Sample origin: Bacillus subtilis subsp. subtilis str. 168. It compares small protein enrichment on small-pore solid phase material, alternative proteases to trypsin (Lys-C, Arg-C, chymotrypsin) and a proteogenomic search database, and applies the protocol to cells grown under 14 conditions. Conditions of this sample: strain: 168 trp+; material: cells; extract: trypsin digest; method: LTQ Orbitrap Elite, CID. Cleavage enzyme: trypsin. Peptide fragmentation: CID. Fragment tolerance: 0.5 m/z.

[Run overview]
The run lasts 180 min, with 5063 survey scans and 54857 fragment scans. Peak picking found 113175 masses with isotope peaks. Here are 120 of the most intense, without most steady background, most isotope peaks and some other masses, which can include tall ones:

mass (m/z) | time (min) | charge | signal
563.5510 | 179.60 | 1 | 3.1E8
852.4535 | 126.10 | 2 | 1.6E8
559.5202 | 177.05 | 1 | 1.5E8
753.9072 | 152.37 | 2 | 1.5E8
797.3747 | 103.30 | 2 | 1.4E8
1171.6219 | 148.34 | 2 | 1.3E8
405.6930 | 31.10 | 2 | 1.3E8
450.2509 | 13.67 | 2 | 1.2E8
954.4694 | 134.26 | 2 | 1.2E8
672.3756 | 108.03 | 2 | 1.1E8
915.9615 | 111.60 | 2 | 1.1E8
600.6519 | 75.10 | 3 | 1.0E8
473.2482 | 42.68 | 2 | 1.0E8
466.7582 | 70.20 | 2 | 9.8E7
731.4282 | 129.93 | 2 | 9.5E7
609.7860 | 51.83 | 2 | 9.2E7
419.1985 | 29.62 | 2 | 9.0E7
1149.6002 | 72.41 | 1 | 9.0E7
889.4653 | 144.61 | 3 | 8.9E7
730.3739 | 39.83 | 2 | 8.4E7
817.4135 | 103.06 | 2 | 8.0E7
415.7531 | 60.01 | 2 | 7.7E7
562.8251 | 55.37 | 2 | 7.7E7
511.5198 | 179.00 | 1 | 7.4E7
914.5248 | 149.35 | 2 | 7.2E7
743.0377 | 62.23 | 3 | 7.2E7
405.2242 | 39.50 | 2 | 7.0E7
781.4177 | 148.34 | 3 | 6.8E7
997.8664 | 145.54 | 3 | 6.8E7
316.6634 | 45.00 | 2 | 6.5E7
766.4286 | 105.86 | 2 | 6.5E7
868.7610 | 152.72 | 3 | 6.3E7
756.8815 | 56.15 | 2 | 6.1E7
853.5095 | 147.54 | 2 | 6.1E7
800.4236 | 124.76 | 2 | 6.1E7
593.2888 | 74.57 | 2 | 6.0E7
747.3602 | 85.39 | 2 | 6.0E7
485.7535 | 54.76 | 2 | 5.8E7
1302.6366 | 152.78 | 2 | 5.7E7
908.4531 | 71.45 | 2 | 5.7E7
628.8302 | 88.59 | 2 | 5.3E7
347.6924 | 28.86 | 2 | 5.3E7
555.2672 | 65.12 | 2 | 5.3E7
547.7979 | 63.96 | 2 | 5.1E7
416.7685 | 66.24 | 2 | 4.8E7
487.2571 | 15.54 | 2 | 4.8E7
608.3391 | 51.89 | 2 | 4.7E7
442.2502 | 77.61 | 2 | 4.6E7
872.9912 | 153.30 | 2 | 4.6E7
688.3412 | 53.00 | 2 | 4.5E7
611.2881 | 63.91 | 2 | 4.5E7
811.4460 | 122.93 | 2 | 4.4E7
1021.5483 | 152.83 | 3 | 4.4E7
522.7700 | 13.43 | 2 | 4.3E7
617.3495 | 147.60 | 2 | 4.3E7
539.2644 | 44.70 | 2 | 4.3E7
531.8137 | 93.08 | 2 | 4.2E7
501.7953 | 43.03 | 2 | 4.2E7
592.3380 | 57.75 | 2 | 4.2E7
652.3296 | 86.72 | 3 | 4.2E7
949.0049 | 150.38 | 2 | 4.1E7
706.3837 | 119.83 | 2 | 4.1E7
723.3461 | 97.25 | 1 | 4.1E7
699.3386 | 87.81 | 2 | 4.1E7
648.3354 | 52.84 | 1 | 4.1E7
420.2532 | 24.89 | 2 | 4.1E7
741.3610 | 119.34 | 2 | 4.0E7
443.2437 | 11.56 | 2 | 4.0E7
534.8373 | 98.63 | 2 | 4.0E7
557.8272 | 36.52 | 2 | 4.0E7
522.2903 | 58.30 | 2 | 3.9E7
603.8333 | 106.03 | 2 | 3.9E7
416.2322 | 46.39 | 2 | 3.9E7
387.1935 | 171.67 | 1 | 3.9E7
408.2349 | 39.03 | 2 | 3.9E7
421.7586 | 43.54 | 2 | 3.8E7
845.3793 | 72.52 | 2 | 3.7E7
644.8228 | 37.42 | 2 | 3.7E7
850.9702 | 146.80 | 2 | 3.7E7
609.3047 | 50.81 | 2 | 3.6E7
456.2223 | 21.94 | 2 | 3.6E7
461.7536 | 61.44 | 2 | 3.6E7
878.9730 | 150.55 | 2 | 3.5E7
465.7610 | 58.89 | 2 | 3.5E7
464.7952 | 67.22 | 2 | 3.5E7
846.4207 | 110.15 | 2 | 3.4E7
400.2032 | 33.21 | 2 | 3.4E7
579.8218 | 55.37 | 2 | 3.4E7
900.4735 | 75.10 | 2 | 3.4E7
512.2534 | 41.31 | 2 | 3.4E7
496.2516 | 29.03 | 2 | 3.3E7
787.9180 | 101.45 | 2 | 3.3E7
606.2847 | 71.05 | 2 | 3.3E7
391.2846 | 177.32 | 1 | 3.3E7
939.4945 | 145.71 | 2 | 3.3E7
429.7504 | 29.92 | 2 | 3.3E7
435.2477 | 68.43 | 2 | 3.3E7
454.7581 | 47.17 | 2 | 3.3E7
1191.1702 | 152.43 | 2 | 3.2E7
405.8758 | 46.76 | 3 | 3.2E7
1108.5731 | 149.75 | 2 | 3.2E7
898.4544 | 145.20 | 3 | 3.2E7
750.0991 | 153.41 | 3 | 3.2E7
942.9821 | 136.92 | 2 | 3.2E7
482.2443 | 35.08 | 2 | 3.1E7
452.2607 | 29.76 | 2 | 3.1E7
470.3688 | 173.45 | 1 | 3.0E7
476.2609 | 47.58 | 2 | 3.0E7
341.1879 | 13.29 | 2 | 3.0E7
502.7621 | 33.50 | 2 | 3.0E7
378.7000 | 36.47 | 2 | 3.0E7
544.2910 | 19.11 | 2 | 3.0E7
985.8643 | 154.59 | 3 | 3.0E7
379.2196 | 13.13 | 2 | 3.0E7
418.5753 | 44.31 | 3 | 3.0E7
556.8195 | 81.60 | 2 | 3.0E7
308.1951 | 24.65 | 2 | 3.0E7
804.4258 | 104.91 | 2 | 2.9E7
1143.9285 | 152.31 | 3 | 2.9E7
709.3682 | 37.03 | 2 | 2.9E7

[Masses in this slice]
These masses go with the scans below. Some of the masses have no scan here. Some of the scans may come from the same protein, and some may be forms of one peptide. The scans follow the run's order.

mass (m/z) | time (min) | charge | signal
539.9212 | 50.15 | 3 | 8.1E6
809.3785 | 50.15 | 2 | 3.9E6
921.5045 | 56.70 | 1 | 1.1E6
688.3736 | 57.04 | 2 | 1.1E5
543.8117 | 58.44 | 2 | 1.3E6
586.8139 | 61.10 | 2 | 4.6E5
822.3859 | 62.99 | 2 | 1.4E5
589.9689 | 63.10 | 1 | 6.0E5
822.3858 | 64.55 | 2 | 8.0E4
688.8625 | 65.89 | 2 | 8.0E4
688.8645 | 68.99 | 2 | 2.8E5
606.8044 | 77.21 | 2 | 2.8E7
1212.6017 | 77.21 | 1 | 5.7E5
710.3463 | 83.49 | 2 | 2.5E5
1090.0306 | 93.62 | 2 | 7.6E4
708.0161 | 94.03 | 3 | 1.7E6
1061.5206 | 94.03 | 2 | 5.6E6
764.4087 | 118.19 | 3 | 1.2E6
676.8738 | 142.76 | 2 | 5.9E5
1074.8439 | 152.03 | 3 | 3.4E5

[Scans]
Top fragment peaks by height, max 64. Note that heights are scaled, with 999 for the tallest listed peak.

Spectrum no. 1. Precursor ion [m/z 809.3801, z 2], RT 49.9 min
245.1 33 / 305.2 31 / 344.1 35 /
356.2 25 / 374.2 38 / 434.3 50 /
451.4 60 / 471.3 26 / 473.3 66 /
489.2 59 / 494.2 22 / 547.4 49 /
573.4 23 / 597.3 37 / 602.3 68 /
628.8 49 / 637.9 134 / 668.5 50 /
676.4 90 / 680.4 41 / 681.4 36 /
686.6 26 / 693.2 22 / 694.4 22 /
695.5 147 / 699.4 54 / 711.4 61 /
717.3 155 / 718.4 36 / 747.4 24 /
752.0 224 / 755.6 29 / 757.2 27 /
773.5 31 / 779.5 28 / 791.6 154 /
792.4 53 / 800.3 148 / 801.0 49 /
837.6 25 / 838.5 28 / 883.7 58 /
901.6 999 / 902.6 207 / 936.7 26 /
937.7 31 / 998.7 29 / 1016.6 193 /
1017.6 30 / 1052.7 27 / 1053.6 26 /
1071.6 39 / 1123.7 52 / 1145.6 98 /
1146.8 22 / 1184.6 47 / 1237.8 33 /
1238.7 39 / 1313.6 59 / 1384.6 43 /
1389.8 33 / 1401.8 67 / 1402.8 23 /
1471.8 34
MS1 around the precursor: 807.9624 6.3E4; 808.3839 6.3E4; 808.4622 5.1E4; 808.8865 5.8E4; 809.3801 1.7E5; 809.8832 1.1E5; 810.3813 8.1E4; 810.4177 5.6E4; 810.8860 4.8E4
Assignments:
- y3, 305.2
- y4, 434.3
- y5, 547.4
- y6, 676.4
- y8, 901.6
- y8(2+), 451.4
- y9, 1016.6
- y10, 1145.6
- y10(2+), 573.4
- y11(2+), 637.9
- y12, 1389.8
- y12(2+), 695.5
- y13(2+), 752.0
- b3, 344.1
- b4, 473.3
- b5, 602.3
- b6, 717.3
- b9, 1071.6
- b10, 1184.6
- b11, 1313.6
- b12, 1384.6
- b13, 1471.8
- y9-H2O, 998.7
- b6-H2O, 699.4
- precursor-H2O(2+), 800.3
- b6 iso1, 718.4
- y8 iso1, 902.6
- y9 iso1, 1017.6
- y10 iso1, 1146.8
Rank 1: DLDEEDPKEIEASK, probability 0.99

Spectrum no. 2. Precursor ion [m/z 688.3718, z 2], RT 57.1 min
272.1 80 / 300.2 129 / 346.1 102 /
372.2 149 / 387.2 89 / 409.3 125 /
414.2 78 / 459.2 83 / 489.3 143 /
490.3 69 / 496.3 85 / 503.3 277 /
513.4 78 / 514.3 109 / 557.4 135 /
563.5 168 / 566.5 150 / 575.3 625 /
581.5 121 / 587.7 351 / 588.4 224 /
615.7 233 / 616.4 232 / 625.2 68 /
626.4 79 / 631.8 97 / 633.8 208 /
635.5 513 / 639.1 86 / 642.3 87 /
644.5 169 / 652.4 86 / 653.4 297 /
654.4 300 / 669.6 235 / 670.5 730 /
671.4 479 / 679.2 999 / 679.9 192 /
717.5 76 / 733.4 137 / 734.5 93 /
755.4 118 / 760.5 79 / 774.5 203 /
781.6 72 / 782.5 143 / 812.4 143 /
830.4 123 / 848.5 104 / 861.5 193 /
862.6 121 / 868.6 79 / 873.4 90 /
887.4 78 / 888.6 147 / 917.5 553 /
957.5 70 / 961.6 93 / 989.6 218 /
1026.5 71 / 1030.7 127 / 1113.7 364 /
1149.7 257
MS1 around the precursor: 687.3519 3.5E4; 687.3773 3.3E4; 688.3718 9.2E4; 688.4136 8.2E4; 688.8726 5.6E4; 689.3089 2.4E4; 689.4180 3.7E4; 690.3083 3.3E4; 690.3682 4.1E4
Assignments:
- y4, 503.3
- y5, 616.4
- y6, 717.5
- y7, 774.5
- y8, 888.6
- y9, 989.6
- y10, 1149.7
- y10(2+), 575.3
- b3, 387.2
- b7, 760.5
- b8, 873.4
- b6-NH3, 642.3
- precursor-H2O(2+), 679.2
Rank 1: IIC(cam)TNGTISQLR, probability 0.99

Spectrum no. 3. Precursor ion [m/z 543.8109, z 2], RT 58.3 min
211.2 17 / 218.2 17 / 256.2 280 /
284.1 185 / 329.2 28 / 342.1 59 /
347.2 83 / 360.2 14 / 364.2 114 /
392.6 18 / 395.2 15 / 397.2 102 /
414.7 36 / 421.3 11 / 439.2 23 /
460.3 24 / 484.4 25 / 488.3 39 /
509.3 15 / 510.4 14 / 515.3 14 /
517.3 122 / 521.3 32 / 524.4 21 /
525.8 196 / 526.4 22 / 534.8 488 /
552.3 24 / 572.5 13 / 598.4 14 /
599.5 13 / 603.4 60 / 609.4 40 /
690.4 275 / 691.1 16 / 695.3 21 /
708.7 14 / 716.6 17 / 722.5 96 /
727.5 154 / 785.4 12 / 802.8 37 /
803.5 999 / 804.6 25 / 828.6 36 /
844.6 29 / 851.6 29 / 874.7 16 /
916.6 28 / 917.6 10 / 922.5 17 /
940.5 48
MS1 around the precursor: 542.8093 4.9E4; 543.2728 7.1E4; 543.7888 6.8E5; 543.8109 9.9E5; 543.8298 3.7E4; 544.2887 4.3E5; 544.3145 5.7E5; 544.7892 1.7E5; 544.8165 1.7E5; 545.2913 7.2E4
Assignments:
- y4, 488.3
- y5, 603.4
- y6, 690.4
- y7, 803.5
- y8, 916.6
- b2, 284.1
- b3, 397.2
- b4, 484.4
- b6, 727.5
- b8, 940.5
- y3-H2O, 342.1
- a2, 256.2
- precursor-H2O(2+), 534.8
- y7 iso1, 804.6
- y8 iso1, 917.6
Rank 1: (cam)-IILSDQNVK, probability 0.85

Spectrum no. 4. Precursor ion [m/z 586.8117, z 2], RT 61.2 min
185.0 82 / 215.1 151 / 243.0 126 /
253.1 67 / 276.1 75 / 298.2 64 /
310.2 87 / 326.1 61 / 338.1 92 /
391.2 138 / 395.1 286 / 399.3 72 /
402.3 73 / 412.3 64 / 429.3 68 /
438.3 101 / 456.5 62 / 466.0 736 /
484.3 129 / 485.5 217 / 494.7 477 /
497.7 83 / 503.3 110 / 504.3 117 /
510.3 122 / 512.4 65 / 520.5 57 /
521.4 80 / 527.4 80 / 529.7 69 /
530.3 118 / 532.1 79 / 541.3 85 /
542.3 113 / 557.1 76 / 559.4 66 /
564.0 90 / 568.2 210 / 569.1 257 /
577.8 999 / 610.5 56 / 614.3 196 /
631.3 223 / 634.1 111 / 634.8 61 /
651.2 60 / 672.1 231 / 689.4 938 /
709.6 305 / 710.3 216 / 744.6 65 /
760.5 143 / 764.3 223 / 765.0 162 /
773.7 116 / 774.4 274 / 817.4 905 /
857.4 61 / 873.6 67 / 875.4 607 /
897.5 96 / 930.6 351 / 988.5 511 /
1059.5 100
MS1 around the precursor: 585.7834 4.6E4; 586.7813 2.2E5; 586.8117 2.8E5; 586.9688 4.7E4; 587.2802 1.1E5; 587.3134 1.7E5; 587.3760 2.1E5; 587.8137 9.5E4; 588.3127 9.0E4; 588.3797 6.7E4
Assignments:
- y2, 276.1
- y3, 391.2
- y4, 504.3
- y6, 689.4
- y7, 760.5
- y8, 817.4
- y9, 930.6
- y9(2+), 466.0
- b2, 243.0
- b5, 484.3
- b6, 541.3
- b9, 897.5
- b7-H2O, 651.2
- a2, 215.1
- precursor-H2O(2+), 577.8
Rank 1: ELIGAGQLDEK, probability 0.99

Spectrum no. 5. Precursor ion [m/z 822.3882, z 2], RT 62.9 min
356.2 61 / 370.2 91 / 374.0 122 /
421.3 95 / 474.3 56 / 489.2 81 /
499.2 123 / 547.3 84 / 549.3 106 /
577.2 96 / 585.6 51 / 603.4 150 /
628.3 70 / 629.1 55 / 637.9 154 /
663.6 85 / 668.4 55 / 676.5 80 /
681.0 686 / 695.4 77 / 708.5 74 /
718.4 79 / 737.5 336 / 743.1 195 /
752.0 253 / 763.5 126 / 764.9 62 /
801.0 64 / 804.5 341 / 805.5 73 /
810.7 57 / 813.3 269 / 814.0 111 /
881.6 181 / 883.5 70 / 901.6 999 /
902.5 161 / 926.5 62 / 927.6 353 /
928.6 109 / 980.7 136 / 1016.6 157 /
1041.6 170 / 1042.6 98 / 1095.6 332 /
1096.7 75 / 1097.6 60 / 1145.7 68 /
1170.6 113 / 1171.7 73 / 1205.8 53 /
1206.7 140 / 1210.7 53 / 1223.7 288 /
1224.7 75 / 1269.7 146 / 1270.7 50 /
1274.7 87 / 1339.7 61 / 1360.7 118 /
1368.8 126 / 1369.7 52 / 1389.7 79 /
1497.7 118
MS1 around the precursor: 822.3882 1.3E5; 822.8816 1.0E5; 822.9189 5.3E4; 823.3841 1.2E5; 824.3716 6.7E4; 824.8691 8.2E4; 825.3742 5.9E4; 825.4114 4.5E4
Compared with scan 1, this peptide measures about 26.02 Da heavier. The peaks in common include that scan's y6, y8, y9, y10, y11(2+), y12, y12(2+) and y13(2+). Moved by the same mass: that scan's b3 to 370.2, b4 to 499.2, b5 to 628.3, b10 to 1210.7, b11 to 1339.7.
Assignments:
- y5, 547.3
- y6, 676.5
- y7, 804.5
- y8, 901.6
- y9, 1016.6
- y10, 1145.7
- y11, 1274.7
- y11(2+), 637.9
- y12, 1389.7
- y12(2+), 695.4
- y13(2+), 752.0
- b3, 370.2
- b4, 499.2
- b5, 628.3
- b9(2+), 549.3
- b10, 1210.7
- b11, 1339.7
- b13, 1497.7
- y8-H2O, 883.5
- y13-H2O(2+) or b6, 743.1
- precursor-H2O(2+), 813.3
- y7 iso1, 805.5
- y8 iso1, 902.5
Rank 1: (+26)-DLDEEDPKEIEASK, probability 0.85

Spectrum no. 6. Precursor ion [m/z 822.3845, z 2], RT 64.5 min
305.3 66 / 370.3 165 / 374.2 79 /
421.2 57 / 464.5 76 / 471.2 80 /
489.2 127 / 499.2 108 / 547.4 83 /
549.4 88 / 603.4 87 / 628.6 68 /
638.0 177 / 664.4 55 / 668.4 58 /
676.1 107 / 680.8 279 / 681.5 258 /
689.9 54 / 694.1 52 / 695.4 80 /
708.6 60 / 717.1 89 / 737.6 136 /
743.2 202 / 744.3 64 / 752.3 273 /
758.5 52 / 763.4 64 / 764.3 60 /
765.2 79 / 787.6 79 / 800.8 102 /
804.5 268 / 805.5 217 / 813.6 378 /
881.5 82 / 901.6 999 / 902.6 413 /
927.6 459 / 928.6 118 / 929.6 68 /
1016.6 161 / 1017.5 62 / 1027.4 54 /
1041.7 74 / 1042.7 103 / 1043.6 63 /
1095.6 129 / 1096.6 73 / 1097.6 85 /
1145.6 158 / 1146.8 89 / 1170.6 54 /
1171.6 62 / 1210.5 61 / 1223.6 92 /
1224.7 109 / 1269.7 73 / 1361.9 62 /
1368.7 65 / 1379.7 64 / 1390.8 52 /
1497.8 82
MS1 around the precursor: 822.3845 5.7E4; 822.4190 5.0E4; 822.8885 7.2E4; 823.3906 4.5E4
Same precursor as scan 5, but 2 min later. Recurring here: that scan's b13, y5, y7, y8, y9, y10, y11(2+) and y12(2+).
Assignments:
- y3, 305.3
- y5, 547.4
- y7, 804.5
- y8, 901.6
- y9, 1016.6
- y10, 1145.6
- y11(2+), 638.0
- y12(2+), 695.4
- b3, 370.3
- b4, 499.2
- b6, 743.2
- b9, 1097.6
- b9(2+), 549.4
- b10, 1210.5
- b13, 1497.8
- y7-NH3, 787.6
- a4, 471.2
- precursor-H2O(2+), 813.6
- b6 iso1, 744.3
- y8 iso1, 902.6
- y9 iso1, 1017.5
- y10 iso1, 1146.8
Rank 1: (+26)-DLDEEDPKEIEASK, probability 0.85

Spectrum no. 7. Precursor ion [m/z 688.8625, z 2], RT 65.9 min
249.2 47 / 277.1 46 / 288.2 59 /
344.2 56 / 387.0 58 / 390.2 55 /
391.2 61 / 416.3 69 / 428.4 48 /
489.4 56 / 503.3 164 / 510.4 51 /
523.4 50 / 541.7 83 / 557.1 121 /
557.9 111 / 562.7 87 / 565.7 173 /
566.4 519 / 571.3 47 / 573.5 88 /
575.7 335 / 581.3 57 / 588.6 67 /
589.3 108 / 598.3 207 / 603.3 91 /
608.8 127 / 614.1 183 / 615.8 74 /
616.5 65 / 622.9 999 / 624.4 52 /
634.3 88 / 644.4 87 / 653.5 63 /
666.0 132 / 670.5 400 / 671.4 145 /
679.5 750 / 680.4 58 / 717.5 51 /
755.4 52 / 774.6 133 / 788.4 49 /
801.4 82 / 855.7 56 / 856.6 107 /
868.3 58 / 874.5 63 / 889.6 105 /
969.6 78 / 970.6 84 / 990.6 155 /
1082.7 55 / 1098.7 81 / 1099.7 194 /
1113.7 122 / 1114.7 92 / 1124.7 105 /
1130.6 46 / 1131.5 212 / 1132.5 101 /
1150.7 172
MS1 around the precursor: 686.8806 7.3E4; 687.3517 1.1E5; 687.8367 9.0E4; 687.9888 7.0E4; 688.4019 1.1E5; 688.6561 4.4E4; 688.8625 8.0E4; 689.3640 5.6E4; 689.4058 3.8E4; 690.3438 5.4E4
Relative to scan 2, the neutral mass is about 0.98 Da heavier. Shared peaks include that scan's y4, y5, y6, y7 and y10(2+).
Assignments:
- y2, 288.2
- y3, 416.3
- y4, 503.3
- y5, 616.5
- y6, 717.5
- y7, 774.6
- y8, 889.6
- y9, 990.6
- y10, 1150.7
- y10(2+), 575.7
- b5, 603.3
- b8, 874.5
- b8-H2O, 856.6
- precursor-H2O(2+), 679.5
Rank 1: IIC(cam)TN(deam)GTISQLR, probability 0.99

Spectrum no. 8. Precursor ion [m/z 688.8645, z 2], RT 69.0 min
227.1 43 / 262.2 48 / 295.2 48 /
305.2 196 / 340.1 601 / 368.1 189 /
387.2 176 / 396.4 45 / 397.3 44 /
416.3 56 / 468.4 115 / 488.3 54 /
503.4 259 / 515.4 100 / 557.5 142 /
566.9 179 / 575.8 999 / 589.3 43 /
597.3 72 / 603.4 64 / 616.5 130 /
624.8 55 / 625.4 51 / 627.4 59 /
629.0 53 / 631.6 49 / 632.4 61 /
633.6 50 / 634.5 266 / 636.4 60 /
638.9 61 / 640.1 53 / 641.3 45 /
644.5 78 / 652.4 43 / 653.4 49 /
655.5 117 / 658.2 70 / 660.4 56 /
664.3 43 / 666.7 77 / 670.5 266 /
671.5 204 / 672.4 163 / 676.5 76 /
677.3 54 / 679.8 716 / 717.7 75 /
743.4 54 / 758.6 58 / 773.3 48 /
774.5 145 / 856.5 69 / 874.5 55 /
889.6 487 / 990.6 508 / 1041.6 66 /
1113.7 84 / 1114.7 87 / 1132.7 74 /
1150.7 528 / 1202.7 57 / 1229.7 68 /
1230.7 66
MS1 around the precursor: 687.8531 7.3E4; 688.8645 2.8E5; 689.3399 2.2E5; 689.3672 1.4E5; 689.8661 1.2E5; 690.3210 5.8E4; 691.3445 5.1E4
The same precursor as scan 7, but 3 min later. Recurring here: scan 7's y3, y4, y5, y7, y8, y9, y10 and y10(2+).
Assignments:
- y3, 416.3
- y4, 503.4
- y5, 616.5
- y7, 774.5
- y8, 889.6
- y9, 990.6
- y10, 1150.7
- y10(2+), 575.8
- b2, 227.1
- b3, 387.2
- b4, 488.3
- b5, 603.4
- b6, 660.4
- b8, 874.5
- b11, 1202.7
- y10-H2O(2+), 566.9
- b7-H2O, 743.4
- b8-H2O, 856.5
- precursor-H2O(2+), 679.8
Rank 1: IIC(cam)TN(deam)GTISQLR, probability 0.99

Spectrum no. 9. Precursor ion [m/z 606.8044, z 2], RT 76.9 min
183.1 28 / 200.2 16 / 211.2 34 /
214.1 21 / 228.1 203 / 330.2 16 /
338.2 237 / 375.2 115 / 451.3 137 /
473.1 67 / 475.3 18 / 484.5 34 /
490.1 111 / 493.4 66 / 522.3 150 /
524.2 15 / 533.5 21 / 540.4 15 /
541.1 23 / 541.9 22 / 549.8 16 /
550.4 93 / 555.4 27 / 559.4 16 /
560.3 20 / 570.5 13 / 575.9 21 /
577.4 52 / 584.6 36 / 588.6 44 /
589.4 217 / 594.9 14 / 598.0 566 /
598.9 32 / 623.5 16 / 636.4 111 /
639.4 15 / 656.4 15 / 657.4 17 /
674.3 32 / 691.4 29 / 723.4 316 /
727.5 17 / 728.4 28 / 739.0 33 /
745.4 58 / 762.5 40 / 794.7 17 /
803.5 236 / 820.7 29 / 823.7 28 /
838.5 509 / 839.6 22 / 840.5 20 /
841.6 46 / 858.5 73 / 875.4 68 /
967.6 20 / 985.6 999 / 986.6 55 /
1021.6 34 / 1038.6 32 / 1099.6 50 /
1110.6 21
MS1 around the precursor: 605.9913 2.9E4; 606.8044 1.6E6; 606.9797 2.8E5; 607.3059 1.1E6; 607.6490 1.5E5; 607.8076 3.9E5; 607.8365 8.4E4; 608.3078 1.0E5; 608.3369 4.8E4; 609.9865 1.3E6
Assignments:
- y2, 338.2
- y3, 451.3
- y4, 522.3
- y5, 636.4
- y6, 723.4
- y7, 838.5
- y8, 985.6
- y8(2+), 493.4
- y9, 1099.6
- y9(2+), 550.4
- b2, 228.1
- b3, 375.2
- b4, 490.1
- b5, 577.4
- b6, 691.4
- b7, 762.5
- b8, 875.4
- b9, 1038.6
- b2-NH3, 211.2
- b6-NH3, 674.3
- b7-NH3, 745.4
- b8-NH3, 858.5
- b9-NH3, 1021.6
- a2, 200.2
- precursor-H2O(2+), 598.0
- y7 iso1, 839.6
- y8 iso1, 986.6
Rank 1: LNFDSNALYR, probability 0.99

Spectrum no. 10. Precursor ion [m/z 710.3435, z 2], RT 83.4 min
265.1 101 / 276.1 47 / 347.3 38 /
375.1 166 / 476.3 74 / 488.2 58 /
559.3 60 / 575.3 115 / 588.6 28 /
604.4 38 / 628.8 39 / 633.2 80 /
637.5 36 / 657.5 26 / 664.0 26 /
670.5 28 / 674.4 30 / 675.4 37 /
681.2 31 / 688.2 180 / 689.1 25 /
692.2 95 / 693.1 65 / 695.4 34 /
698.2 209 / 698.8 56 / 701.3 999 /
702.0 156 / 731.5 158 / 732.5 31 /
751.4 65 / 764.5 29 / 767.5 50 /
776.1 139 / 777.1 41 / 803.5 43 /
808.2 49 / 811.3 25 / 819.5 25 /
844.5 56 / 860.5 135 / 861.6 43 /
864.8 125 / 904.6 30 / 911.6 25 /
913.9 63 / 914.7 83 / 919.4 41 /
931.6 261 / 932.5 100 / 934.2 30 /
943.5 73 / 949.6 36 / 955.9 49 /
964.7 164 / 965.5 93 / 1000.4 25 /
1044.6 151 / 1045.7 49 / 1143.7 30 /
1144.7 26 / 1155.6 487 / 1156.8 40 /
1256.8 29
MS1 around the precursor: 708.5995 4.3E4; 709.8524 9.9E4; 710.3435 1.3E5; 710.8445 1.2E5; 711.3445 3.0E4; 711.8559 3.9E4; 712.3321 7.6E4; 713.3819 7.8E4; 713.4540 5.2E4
Assignments:
- y4, 476.3
- y5, 575.3
- y6, 674.4
- y7, 731.5
- y8, 860.5
- y9, 931.6
- y10, 1044.6
- b3, 375.1
- b4, 488.2
- b5, 559.3
- b6, 688.2
- b8, 844.5
- b9, 943.5
- precursor-H2O(2+), 701.3
- b6 iso1, 689.1
- y7 iso1, 732.5
- y8 iso1, 861.6
- y9 iso1, 932.5
- y10 iso1, 1045.7
Rank 1: C(cam)DVIAEGVVEATR via the M+1 peak, probability 0.90

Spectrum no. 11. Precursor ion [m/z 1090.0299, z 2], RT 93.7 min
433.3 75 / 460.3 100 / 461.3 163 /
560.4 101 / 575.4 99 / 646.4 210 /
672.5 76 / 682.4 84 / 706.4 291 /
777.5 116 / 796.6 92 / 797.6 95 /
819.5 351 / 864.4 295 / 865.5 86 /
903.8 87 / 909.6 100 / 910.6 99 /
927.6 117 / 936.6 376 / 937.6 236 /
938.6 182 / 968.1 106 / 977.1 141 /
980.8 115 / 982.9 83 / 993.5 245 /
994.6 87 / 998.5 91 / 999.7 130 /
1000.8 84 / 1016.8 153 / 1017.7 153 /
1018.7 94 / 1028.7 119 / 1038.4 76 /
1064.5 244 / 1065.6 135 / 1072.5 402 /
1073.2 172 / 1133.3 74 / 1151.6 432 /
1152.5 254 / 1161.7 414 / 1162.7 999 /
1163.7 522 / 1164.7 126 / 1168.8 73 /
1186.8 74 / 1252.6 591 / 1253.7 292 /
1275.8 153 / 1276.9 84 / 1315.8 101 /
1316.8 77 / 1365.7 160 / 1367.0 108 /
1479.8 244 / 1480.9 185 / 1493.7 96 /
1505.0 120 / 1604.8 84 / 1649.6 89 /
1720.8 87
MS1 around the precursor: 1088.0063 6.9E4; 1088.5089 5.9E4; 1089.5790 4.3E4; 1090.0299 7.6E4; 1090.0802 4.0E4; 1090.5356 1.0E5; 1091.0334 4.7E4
Assignments:
- y5, 575.4
- y6, 646.4
- y7, 777.5
- y8, 864.4
- y9, 993.5
- y10, 1064.5
- y11, 1151.6
- y12, 1252.6
- y13, 1365.7
- y14, 1479.8
- y19(2+), 977.1
- b9, 927.6
- b10, 1028.7
- b12, 1186.8
- b13, 1315.8
- b16, 1604.8
- y19-H2O(2+), 968.1
- b7-H2O, 682.4
- b8-H2O, 796.6
- b9-H2O, 909.6
- b12-H2O, 1168.8
- a7, 672.5
- y8 iso1, 865.5
- y9 iso1, 994.6
- y10 iso1, 1065.6
- y11 iso1, 1152.5
- y12 iso1, 1253.7
- b13 iso1, 1316.8
- y14 iso1, 1480.9
Rank 1: ILSESGLNITSAESMAD(cam)GAQK, probability 0.55 / ILSESGLNITSAESMADGAQK(cam), probability 0.05
The fragments leave the site open.

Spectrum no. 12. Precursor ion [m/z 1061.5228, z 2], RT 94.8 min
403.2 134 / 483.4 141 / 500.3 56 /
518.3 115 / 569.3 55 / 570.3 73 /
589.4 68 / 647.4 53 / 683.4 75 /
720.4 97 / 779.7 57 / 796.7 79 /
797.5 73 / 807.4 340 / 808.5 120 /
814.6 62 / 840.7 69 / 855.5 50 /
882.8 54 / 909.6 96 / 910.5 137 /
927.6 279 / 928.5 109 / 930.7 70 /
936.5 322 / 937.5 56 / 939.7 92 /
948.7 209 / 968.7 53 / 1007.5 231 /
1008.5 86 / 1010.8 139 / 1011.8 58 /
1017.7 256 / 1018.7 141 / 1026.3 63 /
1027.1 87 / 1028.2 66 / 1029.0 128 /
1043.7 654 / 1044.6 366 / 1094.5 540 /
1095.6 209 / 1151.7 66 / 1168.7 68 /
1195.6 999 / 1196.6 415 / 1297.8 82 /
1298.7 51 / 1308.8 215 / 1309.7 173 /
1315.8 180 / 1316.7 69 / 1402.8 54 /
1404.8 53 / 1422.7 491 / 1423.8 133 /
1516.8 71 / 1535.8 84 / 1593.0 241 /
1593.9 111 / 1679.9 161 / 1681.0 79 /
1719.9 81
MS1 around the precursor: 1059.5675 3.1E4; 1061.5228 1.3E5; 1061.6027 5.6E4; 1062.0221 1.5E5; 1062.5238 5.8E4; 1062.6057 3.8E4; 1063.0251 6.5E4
Assignments:
- y4, 403.2
- y5, 518.3
- y6, 589.4
- y7, 720.4
- y8, 807.4
- y9, 936.5
- y10, 1007.5
- y11, 1094.5
- y12, 1195.6
- y13, 1308.8
- y14, 1422.7
- y15, 1535.8
- y16, 1593.0
- y17, 1679.9
- y17(2+), 840.7
- y19(2+), 948.7
- b8, 814.6
- b9, 927.6
- b13, 1315.8
- b14, 1402.8
- b17, 1719.9
- y5-H2O, 500.3
- y14-H2O, 1404.8
- y19-H2O(2+), 939.7
- b6-H2O, 569.3
- b7-NH3, 683.4
- b9-H2O, 909.6
- b9-NH3, 910.5
- b12-H2O, 1168.7
- b13-H2O, 1297.8
- b15-NH3, 1516.8
- y8 iso1, 808.5
- b9 iso1, 928.5
- y9 iso1, 937.5
- y10 iso1, 1008.5
- y11 iso1, 1095.6
- y12 iso1, 1196.6
- y13 iso1, 1309.7
- b13 iso1, 1316.7
- y14 iso1, 1423.8
- y16 iso1, 1593.9
- y17 iso1, 1681.0
Rank 1: ILSESGLNITSAESMADGAQK, probability 0.99

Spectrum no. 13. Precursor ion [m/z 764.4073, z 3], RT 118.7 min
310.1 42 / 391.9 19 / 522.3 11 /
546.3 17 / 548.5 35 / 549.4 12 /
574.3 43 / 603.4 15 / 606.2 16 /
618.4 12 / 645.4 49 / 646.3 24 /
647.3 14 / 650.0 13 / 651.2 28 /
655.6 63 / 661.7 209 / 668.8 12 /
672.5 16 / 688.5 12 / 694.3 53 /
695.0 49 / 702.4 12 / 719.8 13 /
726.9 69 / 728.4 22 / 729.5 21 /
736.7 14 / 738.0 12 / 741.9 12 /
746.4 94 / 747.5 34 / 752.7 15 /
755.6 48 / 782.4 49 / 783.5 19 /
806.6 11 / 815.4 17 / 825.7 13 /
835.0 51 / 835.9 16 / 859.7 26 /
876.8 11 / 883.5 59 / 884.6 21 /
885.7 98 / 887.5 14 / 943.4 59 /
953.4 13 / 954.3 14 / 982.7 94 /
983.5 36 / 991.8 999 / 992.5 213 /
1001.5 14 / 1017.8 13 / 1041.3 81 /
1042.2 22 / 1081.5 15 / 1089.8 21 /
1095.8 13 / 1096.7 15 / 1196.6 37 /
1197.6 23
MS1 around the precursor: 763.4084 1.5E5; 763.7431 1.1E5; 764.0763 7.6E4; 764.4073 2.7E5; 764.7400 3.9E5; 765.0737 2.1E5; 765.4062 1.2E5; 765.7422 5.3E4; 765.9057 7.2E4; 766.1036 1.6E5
Assignments:
- y5, 574.3
- y6, 645.4
- y7, 782.4
- y8, 883.5
- y10(2+), 548.5
- y16(2+), 835.0
- y17(2+), 885.7
- y19(2+), 991.8
- y20(2+), 1041.3
- y21(2+), 1089.8
- b3, 310.1
- b12, 1196.6
- b15(2+), 755.6
- b17(2+), 859.7
- b15-H2O(2+), 746.4
- y19(3+) or y12-NH3(2+), 661.7
- y19-H2O(2+) or y9, 982.7
- y7 iso1, 783.5
- y8 iso1, 884.6
- b12 iso1, 1197.6
Rank 1: LPVPDTGSSVQDIVTHATNLAR, probability 0.99

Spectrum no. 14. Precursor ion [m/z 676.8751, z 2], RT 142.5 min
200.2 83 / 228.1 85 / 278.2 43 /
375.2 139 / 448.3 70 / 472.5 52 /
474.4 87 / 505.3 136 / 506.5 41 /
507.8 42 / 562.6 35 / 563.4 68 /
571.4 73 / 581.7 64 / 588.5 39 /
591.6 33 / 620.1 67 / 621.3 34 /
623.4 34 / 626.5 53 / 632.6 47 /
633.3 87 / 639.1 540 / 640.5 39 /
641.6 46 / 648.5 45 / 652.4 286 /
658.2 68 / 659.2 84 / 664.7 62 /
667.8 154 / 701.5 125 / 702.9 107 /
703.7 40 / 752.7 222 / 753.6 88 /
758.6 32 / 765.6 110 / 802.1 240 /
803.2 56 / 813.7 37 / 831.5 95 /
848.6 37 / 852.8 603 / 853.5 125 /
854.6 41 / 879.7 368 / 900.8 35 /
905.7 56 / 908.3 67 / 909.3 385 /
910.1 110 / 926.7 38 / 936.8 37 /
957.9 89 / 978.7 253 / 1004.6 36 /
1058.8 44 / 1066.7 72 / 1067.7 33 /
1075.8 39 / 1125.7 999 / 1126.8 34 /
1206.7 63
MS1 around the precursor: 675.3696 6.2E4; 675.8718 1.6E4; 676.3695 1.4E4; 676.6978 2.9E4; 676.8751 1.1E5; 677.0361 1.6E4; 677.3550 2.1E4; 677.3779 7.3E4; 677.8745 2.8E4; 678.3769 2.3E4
Assignments:
- y2, 278.2
- y4, 448.3
- y5, 505.3
- y6, 652.4
- y7, 765.6
- y8, 879.7
- y9, 978.7
- y10, 1125.7
- y10(2+), 563.4
- y11(2+), 620.1
- b2, 228.1
- b3, 375.2
- b4, 474.4
- b5, 588.5
- b6, 701.5
- b7, 848.6
- b8, 905.7
- b10, 1075.8
- b11, 1206.7
- b5-NH3, 571.4
- b7-NH3, 831.5
- b10-NH3, 1058.8
- a2, 200.2
- precursor-H2O(2+), 667.8
- y5 iso1, 506.5
- y10 iso1, 1126.8
Rank 1: (cam)-GIFVNIFGGIMK, probability 0.55

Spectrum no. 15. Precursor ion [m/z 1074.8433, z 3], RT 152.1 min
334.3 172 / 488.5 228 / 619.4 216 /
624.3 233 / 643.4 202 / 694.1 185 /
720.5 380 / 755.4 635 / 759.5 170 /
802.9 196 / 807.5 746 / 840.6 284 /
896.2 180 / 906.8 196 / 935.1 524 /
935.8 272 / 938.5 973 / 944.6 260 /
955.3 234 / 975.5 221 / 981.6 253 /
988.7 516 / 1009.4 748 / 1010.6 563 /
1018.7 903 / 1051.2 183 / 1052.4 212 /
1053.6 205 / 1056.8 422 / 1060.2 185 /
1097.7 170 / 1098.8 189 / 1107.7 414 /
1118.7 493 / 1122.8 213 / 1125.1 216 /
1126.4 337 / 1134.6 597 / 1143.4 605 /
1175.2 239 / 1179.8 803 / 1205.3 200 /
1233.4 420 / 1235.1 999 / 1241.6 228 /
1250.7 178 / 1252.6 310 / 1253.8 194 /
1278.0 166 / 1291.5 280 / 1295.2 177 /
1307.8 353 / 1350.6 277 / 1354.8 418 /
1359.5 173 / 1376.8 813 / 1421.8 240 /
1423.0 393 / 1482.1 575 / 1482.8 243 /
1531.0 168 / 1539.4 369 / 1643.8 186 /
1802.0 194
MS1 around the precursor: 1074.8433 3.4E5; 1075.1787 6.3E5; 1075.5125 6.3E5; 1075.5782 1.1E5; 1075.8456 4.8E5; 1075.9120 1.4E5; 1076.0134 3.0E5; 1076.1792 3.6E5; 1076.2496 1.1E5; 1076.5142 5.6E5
Assignments:
- y4, 488.5
- y5, 619.4
- y6, 720.5
- y7, 807.5
- y8, 938.5
- y10, 1122.8
- y11, 1179.8
- y12, 1250.7
- y13, 1307.8
- y14, 1421.8
- y17(2+), 906.8
- y18(2+), 935.1
- y22(2+), 1134.6
- y24(2+), 1235.1
- y25(2+), 1291.5
- b6, 755.4
- b11, 1241.6
- b12, 1354.8
- b16, 1802.0
- b20(2+), 1051.2
- b21(2+), 1107.7
- b22(2+), 1143.4
- b24(2+), 1252.6
- b28(2+), 1482.1
- b5-H2O, 624.3
- b21-H2O(2+), 1098.8
Rank 1: YDLSYISLDGNIGC(cam)MVNGAGLAMSTMDIIK, probability 0.99

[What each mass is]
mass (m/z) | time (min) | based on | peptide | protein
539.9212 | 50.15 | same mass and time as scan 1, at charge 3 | DLDEEDPKEIEASK | sucC
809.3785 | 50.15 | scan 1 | DLDEEDPKEIEASK | sucC
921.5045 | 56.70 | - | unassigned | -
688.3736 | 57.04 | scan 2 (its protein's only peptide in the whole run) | IIC(cam)TNGTISQLR | yusF (rests on one peptide)
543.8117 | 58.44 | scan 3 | (cam)-IILSDQNVK | sucC
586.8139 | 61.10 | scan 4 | ELIGAGQLDEK | ydeS
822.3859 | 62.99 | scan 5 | (+26)-DLDEEDPKEIEASK | sucC
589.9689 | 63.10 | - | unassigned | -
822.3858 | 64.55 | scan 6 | (+26)-DLDEEDPKEIEASK | sucC
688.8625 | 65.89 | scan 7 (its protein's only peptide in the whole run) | IIC(cam)TN(deam)GTISQLR | yusF (rests on one peptide)
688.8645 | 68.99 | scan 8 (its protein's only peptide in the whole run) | IIC(cam)TN(deam)GTISQLR | yusF (rests on one peptide)
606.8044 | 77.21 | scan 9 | LNFDSNALYR | sucC
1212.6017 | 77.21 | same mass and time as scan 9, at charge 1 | LNFDSNALYR | sucC
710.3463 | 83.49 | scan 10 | C(cam)DVIAEGVVEATR via the M+1 peak | sucC
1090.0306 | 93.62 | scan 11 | ILSESGLNITSAESMAD(cam)GAQK (uncertain) | sucC, if the peptide is right
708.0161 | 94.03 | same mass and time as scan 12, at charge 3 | ILSESGLNITSAESMADGAQK | sucC
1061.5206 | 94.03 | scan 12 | ILSESGLNITSAESMADGAQK | sucC
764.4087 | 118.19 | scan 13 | LPVPDTGSSVQDIVTHATNLAR | ydeS
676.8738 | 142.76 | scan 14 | (cam)-GIFVNIFGGIMK (uncertain) | sucC, if the peptide is right
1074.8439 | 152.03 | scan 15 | YDLSYISLDGNIGC(cam)MVNGAGLAMSTMDIIK | sucC

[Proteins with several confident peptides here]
- Scans 1, 3, 5, 6, 9, 10, 12 and 15: 6 peptides of Succinate--CoA ligase [ADP-forming] subunit beta (sucC, P80886). These scans cover residues 216-225, 234-277, 304-312, 325-337 and 360-380 of its 385 residues. Scans 11 and 14 may belong here too.
- Scans 4 and 13: 2 peptides of Uncharacterized HTH-type transcriptional regulator YdeS (ydeS, P96676). These scans cover residues 72-93 and 105-115 of its 198 residues.